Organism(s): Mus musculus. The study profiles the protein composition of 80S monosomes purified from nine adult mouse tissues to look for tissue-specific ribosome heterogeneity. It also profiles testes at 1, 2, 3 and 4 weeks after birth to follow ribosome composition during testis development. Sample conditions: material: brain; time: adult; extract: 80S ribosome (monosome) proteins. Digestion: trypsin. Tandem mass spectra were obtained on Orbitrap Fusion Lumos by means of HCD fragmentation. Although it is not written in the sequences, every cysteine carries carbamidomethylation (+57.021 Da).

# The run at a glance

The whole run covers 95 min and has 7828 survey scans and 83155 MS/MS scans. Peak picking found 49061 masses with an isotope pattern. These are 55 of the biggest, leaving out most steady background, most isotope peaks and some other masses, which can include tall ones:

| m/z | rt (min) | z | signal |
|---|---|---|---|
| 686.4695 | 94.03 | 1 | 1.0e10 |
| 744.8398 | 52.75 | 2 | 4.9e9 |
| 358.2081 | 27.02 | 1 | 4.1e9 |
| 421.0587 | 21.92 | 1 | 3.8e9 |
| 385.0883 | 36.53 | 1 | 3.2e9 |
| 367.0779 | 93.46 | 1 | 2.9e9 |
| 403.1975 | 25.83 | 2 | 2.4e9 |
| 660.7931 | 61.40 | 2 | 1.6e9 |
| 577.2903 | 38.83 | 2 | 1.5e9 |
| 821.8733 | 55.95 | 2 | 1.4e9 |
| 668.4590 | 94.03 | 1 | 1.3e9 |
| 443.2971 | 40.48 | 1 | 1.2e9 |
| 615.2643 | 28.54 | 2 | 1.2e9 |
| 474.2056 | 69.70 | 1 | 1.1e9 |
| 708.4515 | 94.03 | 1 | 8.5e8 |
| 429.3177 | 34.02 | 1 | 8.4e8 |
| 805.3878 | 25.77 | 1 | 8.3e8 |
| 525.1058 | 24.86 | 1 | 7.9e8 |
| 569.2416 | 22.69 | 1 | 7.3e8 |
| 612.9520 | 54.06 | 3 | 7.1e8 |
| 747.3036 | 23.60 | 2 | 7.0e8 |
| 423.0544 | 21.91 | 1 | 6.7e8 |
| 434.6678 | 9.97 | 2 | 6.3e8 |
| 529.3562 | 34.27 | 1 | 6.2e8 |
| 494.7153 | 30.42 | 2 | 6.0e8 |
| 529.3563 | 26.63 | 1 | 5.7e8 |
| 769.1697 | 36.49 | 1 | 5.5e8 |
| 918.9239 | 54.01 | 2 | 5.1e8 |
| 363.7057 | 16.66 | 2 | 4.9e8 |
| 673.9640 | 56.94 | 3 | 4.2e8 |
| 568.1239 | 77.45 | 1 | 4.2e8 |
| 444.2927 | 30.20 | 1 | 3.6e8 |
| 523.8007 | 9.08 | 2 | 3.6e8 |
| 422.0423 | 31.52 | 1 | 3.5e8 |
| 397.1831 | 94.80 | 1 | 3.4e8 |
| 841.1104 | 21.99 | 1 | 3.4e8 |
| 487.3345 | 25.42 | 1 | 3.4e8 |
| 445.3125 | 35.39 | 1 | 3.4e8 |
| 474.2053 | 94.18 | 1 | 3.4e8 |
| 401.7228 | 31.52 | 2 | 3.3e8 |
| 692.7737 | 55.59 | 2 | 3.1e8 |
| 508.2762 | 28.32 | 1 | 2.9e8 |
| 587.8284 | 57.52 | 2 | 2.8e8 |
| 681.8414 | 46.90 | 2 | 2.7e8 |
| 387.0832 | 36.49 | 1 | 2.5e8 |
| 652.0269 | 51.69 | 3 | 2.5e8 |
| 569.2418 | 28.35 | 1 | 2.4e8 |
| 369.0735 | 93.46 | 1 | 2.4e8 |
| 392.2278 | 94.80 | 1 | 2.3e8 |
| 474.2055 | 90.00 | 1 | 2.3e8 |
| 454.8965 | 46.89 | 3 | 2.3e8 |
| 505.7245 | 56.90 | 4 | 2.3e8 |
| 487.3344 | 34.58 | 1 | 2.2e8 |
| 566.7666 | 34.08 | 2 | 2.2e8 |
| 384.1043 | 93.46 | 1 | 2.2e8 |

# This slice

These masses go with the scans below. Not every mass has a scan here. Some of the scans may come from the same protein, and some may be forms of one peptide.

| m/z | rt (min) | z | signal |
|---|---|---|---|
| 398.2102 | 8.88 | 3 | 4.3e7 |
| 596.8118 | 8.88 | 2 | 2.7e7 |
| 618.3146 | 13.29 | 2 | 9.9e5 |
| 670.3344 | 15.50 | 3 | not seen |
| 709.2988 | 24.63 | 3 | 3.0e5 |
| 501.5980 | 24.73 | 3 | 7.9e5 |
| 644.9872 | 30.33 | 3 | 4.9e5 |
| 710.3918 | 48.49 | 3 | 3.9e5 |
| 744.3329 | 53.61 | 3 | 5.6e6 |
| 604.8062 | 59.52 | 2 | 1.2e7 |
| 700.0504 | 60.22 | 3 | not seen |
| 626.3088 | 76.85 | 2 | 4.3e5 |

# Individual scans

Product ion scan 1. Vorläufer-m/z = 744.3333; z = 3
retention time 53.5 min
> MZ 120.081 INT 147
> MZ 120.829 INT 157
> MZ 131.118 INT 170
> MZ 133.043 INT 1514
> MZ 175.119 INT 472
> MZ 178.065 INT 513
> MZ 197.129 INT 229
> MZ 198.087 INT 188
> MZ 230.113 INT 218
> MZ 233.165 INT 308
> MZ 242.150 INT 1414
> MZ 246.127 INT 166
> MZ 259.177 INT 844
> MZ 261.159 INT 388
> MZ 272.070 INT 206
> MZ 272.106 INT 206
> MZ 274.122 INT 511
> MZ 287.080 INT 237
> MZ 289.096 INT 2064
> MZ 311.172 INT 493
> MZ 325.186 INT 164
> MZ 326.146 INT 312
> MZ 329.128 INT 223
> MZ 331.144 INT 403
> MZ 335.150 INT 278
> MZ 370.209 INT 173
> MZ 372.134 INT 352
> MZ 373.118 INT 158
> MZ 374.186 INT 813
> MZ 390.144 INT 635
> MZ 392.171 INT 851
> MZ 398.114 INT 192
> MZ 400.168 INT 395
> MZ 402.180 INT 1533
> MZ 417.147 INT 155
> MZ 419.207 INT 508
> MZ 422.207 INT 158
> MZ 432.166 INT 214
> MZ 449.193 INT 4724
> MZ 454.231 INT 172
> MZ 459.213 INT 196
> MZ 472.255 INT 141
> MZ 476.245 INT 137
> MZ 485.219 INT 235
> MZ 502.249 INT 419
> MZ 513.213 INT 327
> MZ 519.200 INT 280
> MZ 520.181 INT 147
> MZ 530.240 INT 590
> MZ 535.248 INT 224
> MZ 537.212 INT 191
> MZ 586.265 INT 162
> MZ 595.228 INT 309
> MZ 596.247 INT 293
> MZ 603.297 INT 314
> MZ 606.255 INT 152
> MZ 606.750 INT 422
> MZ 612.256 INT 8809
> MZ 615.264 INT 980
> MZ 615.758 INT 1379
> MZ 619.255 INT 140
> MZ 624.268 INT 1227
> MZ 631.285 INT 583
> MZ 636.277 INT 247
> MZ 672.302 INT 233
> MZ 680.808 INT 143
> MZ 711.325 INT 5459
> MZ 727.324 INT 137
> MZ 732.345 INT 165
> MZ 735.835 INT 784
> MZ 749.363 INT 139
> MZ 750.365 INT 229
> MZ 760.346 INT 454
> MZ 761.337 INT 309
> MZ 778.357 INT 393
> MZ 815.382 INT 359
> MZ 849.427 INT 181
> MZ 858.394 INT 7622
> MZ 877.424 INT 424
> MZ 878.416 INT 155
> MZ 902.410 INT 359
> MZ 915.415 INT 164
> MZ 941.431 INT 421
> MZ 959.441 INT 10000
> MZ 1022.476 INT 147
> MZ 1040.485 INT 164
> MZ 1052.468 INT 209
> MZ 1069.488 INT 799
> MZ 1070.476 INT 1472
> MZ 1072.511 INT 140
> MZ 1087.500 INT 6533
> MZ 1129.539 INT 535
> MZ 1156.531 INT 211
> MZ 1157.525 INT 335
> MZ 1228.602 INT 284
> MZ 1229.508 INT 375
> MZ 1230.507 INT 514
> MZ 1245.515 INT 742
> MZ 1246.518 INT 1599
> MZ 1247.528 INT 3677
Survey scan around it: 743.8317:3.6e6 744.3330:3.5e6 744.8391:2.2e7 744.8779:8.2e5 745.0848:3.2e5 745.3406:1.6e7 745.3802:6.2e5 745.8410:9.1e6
Peak identities: none
Top hit: none found

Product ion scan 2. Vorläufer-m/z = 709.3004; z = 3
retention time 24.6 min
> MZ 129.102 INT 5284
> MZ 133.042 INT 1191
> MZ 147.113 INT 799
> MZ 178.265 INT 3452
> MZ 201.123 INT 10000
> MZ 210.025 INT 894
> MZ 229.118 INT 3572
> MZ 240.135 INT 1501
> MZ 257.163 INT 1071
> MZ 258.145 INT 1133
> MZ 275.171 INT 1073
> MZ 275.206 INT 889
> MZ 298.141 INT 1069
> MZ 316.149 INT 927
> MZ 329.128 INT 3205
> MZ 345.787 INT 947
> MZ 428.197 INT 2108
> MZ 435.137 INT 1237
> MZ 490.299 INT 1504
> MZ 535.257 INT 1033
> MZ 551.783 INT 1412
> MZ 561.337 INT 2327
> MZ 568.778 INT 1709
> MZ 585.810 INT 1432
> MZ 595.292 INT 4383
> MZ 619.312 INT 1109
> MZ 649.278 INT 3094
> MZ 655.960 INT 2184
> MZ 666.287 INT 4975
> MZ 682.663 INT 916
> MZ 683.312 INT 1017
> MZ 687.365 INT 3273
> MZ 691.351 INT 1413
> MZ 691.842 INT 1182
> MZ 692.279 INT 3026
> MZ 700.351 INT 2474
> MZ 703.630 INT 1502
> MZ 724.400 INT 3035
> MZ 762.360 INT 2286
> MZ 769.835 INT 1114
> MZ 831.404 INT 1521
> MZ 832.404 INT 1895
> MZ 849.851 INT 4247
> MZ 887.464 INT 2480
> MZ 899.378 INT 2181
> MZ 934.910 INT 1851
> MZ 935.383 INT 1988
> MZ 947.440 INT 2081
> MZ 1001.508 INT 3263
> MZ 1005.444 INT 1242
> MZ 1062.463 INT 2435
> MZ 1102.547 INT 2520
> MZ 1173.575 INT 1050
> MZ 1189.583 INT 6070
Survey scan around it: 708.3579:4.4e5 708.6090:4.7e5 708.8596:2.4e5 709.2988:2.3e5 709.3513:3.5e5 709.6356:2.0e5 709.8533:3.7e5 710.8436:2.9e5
Peak identities: 133.042 -> a1, 329.128 -> b3, 428.197 -> b4, 649.278 -> y5, 655.960 -> y17+++, 703.630 -> parent-NH3+++, 762.360 -> y6, 769.835 -> y13++, 849.851 -> y14++, 899.378 -> y15++, 934.910 -> y16++, 947.440 -> y8, 1062.463 -> y9
Top hit: CPAVCTCSKDNALCENAR
Assignment confidence: high
Could also be: none
From: Leucine-rich glioma-inactivated protein 1 (Lgi1, Q9JIA1)

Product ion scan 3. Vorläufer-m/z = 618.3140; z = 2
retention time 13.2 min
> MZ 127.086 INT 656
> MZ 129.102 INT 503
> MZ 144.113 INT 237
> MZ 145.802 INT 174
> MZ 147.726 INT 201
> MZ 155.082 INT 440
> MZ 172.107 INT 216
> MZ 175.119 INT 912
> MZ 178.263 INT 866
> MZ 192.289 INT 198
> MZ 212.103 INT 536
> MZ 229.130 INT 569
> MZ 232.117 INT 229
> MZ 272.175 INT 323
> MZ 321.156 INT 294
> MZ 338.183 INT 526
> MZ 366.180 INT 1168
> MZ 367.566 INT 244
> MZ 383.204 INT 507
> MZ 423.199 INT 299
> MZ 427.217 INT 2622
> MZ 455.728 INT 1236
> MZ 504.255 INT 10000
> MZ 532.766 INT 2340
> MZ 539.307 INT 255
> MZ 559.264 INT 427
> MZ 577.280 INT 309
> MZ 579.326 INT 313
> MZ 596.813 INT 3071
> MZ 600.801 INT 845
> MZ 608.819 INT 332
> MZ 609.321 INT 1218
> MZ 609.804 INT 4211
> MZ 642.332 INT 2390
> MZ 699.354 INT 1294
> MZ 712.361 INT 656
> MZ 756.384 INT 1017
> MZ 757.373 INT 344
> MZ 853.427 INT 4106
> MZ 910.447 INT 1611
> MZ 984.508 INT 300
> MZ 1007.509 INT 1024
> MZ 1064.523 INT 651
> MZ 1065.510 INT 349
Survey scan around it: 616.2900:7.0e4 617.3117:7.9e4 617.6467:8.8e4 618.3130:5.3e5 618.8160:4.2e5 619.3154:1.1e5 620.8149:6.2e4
Peak identities: 127.086 -> internal GP-CO, 144.113 -> a1, 155.082 -> internal GP, 175.119 -> y1, 212.103 -> b2-NH3, 229.130 -> b2, 366.180 -> b4-NH3, 383.204 -> b4, 423.199 -> internal PGGPGG, 427.217 -> y11++, 455.728 -> y12++, 504.255 -> y13++, 532.766 -> y14++, 609.804 -> parent-NH3++, 642.332 -> y8, 699.354 -> y9, 853.427 -> y11, 910.447 -> y12, 1007.509 -> y13, 1064.523 -> y14
Top hit: K[Carbamyl]GPGPGGPGGAGGAR
Assignment confidence: low
Could also be: [Carbamyl]-KGPGPGGPGGAGGAR (very low)
From: Neurogranin (Nrgn, P60761)

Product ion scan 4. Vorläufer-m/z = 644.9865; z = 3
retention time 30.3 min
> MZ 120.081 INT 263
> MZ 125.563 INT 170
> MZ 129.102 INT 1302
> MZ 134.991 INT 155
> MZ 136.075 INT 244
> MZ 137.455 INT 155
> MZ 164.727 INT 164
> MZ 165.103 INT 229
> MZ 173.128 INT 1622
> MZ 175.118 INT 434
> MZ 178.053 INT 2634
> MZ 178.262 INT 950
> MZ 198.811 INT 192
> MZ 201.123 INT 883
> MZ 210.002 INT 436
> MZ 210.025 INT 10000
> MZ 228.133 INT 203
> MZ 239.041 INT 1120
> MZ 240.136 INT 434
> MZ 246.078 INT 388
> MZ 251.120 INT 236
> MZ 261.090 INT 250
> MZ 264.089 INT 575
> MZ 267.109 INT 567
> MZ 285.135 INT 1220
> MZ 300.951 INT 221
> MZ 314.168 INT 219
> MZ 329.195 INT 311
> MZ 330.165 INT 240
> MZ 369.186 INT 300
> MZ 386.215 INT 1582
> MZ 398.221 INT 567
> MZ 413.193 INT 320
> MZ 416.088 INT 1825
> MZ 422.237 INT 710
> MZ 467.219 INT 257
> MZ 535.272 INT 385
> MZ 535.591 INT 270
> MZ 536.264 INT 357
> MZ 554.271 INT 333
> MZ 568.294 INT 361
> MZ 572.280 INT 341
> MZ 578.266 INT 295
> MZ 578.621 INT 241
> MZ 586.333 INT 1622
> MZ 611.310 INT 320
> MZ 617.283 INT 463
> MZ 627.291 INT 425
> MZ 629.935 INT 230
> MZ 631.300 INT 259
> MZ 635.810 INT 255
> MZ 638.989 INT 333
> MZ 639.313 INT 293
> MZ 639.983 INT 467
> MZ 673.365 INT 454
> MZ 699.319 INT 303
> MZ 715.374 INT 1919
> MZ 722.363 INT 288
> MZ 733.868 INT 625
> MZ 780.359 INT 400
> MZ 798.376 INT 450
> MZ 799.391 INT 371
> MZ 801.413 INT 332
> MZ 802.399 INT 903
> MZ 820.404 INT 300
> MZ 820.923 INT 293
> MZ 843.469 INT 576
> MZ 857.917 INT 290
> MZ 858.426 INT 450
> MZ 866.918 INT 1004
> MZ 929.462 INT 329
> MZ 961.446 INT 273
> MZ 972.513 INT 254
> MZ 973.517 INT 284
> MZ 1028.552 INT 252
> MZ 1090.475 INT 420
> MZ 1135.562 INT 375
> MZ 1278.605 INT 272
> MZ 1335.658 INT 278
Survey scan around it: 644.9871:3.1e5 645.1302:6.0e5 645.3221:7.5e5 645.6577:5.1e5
Peak identities: 136.075 -> imm(Y), 173.128 -> a2, 175.118 -> y1, 201.123 -> b2, 330.165 -> b3, 369.186 -> y3-NH3, 386.215 -> y3, 422.237 -> y7++, 467.219 -> b4, 568.294 -> y9++, 586.333 -> y5, 638.989 -> parent-H2O+++, 639.313 -> parent-NH3+++, 699.319 -> b6, 715.374 -> y6, 733.868 -> y12++, 798.376 -> b7, 802.399 -> y13++, 843.469 -> y7, 857.917 -> y14-H2O++, 858.426 -> y14-H2O++ 13C, 866.918 -> y14++, 961.446 -> b8, 972.513 -> y8, 973.517 -> y8 13C, 1090.475 -> b9, 1135.562 -> y9
Top hit: TVEHMTVYEKESIPNR
Assignment confidence: very high
Could also be: none
From: Glycerophosphocholine cholinephosphodiesterase ENPP6 (Enpp6, Q8BGN3)

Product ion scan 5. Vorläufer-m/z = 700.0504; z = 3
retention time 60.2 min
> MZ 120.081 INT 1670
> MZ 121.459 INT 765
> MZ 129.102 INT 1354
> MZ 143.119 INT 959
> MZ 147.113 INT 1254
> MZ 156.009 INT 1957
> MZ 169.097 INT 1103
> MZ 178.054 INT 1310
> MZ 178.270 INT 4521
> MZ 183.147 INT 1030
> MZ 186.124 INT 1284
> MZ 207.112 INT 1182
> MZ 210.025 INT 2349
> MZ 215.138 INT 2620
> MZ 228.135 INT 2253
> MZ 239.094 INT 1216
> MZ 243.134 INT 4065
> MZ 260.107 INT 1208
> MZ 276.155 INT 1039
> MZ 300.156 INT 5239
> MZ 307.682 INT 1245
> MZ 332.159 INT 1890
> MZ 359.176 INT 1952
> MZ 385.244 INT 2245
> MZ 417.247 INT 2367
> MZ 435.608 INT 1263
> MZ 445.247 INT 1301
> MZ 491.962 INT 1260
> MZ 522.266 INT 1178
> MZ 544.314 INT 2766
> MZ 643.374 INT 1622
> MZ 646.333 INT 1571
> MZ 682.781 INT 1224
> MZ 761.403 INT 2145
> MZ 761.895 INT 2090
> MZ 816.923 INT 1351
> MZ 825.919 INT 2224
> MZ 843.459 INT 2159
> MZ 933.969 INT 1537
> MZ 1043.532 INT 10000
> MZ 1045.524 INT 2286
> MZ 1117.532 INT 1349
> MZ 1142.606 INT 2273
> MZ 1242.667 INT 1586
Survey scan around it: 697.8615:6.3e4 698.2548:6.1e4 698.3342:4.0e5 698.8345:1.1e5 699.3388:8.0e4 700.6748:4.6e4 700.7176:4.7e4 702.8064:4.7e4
Peak identities: 129.102 -> y1-H2O, 147.113 -> y1, 215.138 -> a2, 243.134 -> b2, 300.156 -> b3, 332.159 -> internal PAY, 445.247 -> internal IPAY, 522.266 -> y9++, 544.314 -> internal PAYIV, 646.333 -> y5, 843.459 -> y15++, 1043.532 -> y9, 1142.606 -> y10
Top hit: LEGIPAYIVVPQTAPNCKK
Assignment confidence: high
Could also be: none
From: Serine racemase (Srr, Q9QZX7)

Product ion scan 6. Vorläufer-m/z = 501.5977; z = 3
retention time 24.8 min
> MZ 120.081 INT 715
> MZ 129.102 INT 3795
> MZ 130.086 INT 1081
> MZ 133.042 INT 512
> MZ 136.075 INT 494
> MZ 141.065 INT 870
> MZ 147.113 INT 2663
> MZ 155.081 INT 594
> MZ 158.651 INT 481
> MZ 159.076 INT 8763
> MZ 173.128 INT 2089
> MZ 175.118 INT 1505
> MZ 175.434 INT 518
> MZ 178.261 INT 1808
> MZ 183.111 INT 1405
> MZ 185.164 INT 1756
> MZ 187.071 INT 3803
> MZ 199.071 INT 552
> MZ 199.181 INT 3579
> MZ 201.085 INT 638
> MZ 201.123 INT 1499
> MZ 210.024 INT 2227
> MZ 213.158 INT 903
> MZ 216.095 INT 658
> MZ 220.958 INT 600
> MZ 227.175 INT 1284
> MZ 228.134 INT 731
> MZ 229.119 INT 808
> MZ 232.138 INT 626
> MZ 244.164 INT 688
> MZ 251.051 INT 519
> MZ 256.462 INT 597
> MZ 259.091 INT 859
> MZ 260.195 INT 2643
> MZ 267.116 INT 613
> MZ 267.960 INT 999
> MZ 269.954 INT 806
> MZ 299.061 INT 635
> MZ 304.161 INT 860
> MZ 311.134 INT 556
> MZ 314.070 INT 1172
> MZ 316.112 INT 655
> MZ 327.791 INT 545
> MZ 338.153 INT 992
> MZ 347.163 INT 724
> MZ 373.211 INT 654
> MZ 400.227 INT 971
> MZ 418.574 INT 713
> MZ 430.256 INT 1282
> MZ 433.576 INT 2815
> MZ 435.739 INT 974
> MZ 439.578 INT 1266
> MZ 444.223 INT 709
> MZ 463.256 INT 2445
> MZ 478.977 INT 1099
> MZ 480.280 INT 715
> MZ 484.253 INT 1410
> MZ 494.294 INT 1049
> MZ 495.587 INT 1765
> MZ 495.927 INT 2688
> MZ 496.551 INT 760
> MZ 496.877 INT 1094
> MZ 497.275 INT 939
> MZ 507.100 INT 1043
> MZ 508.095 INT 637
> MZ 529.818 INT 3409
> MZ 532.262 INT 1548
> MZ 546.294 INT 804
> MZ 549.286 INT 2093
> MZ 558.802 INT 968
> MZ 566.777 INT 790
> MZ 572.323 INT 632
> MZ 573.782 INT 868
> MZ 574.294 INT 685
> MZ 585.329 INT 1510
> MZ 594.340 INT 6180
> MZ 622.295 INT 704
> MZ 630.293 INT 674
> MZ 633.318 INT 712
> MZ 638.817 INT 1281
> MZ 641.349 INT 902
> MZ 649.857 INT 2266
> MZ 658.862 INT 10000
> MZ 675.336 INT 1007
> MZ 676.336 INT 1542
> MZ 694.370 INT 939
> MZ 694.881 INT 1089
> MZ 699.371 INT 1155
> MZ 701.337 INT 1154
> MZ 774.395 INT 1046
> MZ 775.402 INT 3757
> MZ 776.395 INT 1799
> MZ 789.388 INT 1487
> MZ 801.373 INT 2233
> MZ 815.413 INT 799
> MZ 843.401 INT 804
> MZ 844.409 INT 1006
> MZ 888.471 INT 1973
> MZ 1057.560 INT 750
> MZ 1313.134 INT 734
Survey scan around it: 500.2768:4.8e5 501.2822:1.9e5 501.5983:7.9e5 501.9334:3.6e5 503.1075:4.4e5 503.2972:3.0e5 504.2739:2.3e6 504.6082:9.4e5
Peak identities: 129.102 -> y1-H2O, 130.086 -> y1-NH3, 147.113 -> y1, 159.076 -> a2, 187.071 -> b2, 260.195 -> y2, 316.112 -> b3, 430.256 -> y7++, 439.578 -> y11+++, 463.256 -> y12+++, 494.294 -> y8++, 495.587 -> parent-H2O+++, 495.927 -> parent-NH3+++, 529.818 -> y9++, 585.329 -> y10-H2O++, 594.340 -> y10++, 622.295 -> b11++, 649.857 -> y11-H2O++, 658.862 -> y11++, 694.370 -> y12++
Top hit: DAEEAKRVESQLK
Assignment confidence: very high
Could also be: none
From: Aspartate aminotransferase, mitochondrial (Got2, P05202)

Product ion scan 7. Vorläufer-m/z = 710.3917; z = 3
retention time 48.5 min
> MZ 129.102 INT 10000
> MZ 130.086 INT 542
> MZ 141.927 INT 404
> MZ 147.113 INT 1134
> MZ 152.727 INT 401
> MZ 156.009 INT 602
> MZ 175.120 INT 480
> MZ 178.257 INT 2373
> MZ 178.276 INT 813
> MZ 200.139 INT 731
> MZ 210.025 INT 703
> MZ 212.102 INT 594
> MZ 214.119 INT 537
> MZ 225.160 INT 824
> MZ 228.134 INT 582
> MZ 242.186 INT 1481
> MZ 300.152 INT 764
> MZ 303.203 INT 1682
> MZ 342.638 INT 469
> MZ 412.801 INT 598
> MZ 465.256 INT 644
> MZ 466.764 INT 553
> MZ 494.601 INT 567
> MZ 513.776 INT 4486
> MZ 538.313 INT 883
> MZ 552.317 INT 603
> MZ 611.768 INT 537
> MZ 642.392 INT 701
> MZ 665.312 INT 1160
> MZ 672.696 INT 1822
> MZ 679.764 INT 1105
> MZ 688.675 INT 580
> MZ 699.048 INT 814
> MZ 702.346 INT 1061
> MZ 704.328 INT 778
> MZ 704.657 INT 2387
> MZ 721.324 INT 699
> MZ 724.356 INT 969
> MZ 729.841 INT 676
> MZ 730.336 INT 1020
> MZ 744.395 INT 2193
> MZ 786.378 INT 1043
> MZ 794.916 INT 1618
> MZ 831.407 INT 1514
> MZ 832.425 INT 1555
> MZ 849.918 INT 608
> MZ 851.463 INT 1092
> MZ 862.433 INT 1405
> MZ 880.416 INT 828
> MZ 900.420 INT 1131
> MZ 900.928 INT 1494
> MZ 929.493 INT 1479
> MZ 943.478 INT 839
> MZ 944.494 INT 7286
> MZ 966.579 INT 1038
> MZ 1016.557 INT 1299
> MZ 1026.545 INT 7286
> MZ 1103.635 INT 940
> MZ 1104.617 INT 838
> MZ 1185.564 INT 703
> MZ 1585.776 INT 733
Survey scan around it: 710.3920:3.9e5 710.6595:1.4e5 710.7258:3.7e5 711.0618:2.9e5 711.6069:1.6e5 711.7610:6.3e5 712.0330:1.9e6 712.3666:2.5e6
Peak identities: 129.102 -> y1-H2O, 130.086 -> y1-NH3, 147.113 -> y1, 200.139 -> internal NL-CO, 212.102 -> internal PN, 225.160 -> b2-NH3, 228.134 -> internal NL, 242.186 -> b2, 303.203 -> y3, 465.256 -> y9++, 513.776 -> y10++, 552.317 -> b10++, 642.392 -> b6, 672.696 -> y19+++, 744.395 -> y14++, 794.916 -> y15++, 851.463 -> y16++, 929.493 -> y9, 944.494 -> y18++, 1026.545 -> y10, 1103.635 -> b10
Top hit: LKGELTPNLHPPETIADGVK
Assignment confidence: very high
Could also be: none
From: Serine racemase (Srr, Q9QZX7)

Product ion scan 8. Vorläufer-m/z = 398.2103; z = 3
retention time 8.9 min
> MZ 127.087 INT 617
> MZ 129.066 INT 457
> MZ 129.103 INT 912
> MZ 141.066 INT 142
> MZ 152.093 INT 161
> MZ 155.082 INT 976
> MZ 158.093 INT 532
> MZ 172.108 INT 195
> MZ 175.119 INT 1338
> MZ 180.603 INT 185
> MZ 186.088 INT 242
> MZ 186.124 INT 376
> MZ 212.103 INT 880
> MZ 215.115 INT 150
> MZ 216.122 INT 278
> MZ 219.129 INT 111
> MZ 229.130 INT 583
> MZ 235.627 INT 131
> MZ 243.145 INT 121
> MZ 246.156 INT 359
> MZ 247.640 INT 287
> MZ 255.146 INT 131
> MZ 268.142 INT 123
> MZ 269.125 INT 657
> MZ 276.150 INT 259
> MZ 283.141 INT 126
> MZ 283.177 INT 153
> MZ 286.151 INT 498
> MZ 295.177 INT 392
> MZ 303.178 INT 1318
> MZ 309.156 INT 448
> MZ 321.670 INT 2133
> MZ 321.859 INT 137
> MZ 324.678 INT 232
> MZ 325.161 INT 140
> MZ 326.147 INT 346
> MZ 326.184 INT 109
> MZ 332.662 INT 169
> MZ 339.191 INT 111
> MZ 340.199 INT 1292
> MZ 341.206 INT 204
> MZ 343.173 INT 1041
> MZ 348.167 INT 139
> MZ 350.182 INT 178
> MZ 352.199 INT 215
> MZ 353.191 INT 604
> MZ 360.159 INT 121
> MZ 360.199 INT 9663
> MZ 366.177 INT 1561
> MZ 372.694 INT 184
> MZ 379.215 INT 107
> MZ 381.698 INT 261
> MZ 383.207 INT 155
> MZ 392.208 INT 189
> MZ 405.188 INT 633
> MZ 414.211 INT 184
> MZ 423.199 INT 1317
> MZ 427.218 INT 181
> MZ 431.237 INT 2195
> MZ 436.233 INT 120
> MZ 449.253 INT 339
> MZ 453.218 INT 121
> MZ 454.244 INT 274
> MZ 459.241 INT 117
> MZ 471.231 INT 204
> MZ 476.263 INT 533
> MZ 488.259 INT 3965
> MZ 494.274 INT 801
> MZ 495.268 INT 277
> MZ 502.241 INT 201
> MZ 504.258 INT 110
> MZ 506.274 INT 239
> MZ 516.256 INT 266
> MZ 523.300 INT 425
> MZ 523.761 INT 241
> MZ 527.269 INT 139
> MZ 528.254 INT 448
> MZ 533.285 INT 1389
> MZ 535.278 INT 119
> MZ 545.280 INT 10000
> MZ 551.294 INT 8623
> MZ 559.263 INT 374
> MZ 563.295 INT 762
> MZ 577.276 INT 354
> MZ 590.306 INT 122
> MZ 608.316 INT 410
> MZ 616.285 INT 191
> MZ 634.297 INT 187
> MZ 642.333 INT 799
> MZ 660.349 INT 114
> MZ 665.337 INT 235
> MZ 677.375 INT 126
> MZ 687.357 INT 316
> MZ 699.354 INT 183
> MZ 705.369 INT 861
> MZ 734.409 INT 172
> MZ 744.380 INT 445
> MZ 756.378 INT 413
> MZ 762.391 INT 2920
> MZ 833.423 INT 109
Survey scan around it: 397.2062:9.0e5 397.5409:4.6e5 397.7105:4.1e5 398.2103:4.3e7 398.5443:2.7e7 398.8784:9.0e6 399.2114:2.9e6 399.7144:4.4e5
Peak identities: 127.087 -> internal GP-CO, 129.066 -> internal GA, 152.093 -> y3++, 155.082 -> internal GP, 158.093 -> y1-NH3, 175.119 -> y1, 180.603 -> y4++, 186.088 -> internal GGA, 186.124 -> b2, 212.103 -> internal GPG, 216.122 -> y5++, 219.129 -> b5++, 229.130 -> y2-NH3, 246.156 -> y2, 247.640 -> b6++, 269.125 -> internal GPGG, 276.150 -> b7++, 283.141 -> internal PGGA, 283.177 -> b3, 286.151 -> y3-NH3, 303.178 -> y3, 309.156 -> internal GPGP, 321.670 -> y8++, 324.678 -> b8++, 340.199 -> b4, 343.173 -> y4-NH3, 350.182 -> y9++, 353.191 -> b9++, 360.199 -> y4, 366.177 -> internal PGPGG, 372.694 -> b10-H2O++, 381.698 -> b10++, 392.208 -> parent-H2O+++, 414.211 -> y5-NH3, 423.199 -> internal PGGPGG, 427.218 -> y11++, 431.237 -> y5, 471.231 -> y6-NH3, 476.263 -> b6-H2O, 488.259 -> y6, 494.274 -> b6, 504.258 -> y13++, 523.300 -> a7, 528.254 -> y7-NH3, 533.285 -> b7-H2O, 545.280 -> y7, 551.294 -> b7, 642.333 -> y8, 677.375 -> a9, 687.357 -> b9-H2O, 699.354 -> y9, 705.369 -> b9, 744.380 -> b10-H2O, 756.378 -> y10, 762.391 -> b10, 833.423 -> b11
Top hit: KGPGPGGPGGAGGAR
Assignment confidence: very high
Could also be: none
From: Neurogranin (Nrgn, P60761)

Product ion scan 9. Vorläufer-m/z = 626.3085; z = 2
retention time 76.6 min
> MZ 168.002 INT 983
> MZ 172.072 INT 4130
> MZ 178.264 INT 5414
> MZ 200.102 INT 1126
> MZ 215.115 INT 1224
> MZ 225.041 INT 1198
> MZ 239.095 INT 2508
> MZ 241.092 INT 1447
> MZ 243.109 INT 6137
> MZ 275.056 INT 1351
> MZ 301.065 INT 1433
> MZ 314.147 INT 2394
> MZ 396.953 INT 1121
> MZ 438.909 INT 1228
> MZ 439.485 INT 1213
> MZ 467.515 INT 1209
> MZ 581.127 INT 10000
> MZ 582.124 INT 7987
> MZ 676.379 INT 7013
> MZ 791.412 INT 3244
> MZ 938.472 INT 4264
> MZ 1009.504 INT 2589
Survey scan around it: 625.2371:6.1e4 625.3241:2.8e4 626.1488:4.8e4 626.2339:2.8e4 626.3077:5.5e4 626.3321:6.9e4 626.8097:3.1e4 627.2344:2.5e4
Peak identities: 172.072 -> b2, 200.102 -> internal GAA, 215.115 -> a3, 243.109 -> b3, 314.147 -> b4, 676.379 -> y6, 791.412 -> y7, 938.472 -> y8, 1009.504 -> y9
Top hit: [Carbamyl]-AGAAFDPVSFAR
Assignment confidence: low
Could also be: none
From: Synaptogyrin-3 (Syngr3, Q8R191), if the peptide is right

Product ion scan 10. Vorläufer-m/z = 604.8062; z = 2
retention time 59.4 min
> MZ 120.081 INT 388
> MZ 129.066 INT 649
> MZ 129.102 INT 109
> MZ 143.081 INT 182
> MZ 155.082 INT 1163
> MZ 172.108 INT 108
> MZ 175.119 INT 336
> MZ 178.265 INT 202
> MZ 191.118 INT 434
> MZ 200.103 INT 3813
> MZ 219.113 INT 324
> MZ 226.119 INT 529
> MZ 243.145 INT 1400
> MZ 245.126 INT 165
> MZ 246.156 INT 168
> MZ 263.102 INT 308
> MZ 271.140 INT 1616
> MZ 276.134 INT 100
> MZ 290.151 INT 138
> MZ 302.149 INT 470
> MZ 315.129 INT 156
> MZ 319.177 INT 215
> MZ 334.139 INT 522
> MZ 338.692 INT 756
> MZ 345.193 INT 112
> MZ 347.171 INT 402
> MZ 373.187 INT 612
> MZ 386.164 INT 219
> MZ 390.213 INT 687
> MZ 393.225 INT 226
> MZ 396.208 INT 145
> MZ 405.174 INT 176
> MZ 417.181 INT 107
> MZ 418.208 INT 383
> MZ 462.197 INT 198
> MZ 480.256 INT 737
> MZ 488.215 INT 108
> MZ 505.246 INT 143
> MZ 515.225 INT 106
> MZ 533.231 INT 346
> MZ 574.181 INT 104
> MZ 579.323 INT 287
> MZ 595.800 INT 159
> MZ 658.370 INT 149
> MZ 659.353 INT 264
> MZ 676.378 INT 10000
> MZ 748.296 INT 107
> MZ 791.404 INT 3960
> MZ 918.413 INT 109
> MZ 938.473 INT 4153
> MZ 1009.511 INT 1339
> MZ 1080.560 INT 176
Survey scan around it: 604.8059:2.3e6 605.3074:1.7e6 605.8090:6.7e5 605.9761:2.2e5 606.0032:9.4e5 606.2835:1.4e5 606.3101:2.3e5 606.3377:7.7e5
Peak identities: 120.081 -> imm(F), 129.066 -> b2, 143.081 -> internal AA, 172.108 -> a3, 175.119 -> y1, 191.118 -> internal AF-CO, 200.103 -> b3, 219.113 -> internal AF, 243.145 -> a4, 246.156 -> y2, 263.102 -> internal FD, 271.140 -> b4, 290.151 -> internal AAF, 334.139 -> internal AFD, 338.692 -> y6++, 347.171 -> internal GAAF, 390.213 -> a5, 393.225 -> y3, 396.208 -> y7++, 405.174 -> internal AAFD, 418.208 -> b5, 480.256 -> y4, 515.225 -> b6-H2O, 533.231 -> b6, 579.323 -> y5, 595.800 -> parent-H2O++, 658.370 -> y6-H2O, 659.353 -> y6-NH3, 676.378 -> y6, 791.404 -> y7, 938.473 -> y8, 1009.511 -> y9
Top hit: AGAAFDPVSFAR
Assignment confidence: very high
Could also be: none
From: Synaptogyrin-3 (Syngr3, Q8R191)

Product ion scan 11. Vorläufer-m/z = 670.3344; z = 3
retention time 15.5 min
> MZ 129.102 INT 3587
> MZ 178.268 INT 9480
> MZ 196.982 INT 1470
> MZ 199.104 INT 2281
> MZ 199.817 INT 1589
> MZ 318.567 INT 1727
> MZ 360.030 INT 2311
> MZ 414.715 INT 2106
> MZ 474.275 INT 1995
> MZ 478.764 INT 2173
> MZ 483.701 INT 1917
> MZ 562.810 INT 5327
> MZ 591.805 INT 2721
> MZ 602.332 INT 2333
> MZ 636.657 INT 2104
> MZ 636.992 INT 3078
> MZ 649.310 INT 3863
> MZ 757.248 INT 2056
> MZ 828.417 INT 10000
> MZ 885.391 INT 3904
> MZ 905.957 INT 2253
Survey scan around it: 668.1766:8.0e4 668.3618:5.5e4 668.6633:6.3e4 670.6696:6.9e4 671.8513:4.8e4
Peak identities: 199.104 -> b2, 414.715 -> y7++, 474.275 -> y4, 478.764 -> y8++, 562.810 -> y10++, 602.332 -> y5, 636.657 -> y17+++, 636.992 -> y17+++ 13C, 828.417 -> y7, 885.391 -> b8, 905.957 -> y16++
Top hit: TPQDAEKDPAKPEQVEAR
Assignment confidence: high
Could also be: none
From: Perilipin-3 (Plin3, Q9DBG5)

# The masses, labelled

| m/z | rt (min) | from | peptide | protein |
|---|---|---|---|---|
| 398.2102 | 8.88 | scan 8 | KGPGPGGPGGAGGAR | Nrgn |
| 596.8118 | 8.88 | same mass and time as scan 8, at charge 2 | KGPGPGGPGGAGGAR | Nrgn |
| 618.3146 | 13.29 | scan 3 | K[Carbamyl]GPGPGGPGGAGGAR (site uncertain) | Nrgn |
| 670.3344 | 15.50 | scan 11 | TPQDAEKDPAKPEQVEAR | Plin3 |
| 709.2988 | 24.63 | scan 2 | CPAVCTCSKDNALCENAR | Lgi1 |
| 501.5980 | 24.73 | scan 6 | DAEEAKRVESQLK | Got2 |
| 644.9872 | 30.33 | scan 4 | TVEHMTVYEKESIPNR | Enpp6 |
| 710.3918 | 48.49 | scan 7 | LKGELTPNLHPPETIADGVK | Srr |
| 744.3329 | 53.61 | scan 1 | unknown | - |
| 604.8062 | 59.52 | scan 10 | AGAAFDPVSFAR | Syngr3 |
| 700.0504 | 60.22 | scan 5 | LEGIPAYIVVPQTAPNCKK | Srr |
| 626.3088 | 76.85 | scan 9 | [Carbamyl]-AGAAFDPVSFAR (only a guess) | Syngr3, if the peptide is right |

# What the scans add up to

- Scans 5 and 7: 2 peptides of Serine racemase (Srr, Q9QZX7). These scans cover residues 97-115 and 222-241 of its 339 residues.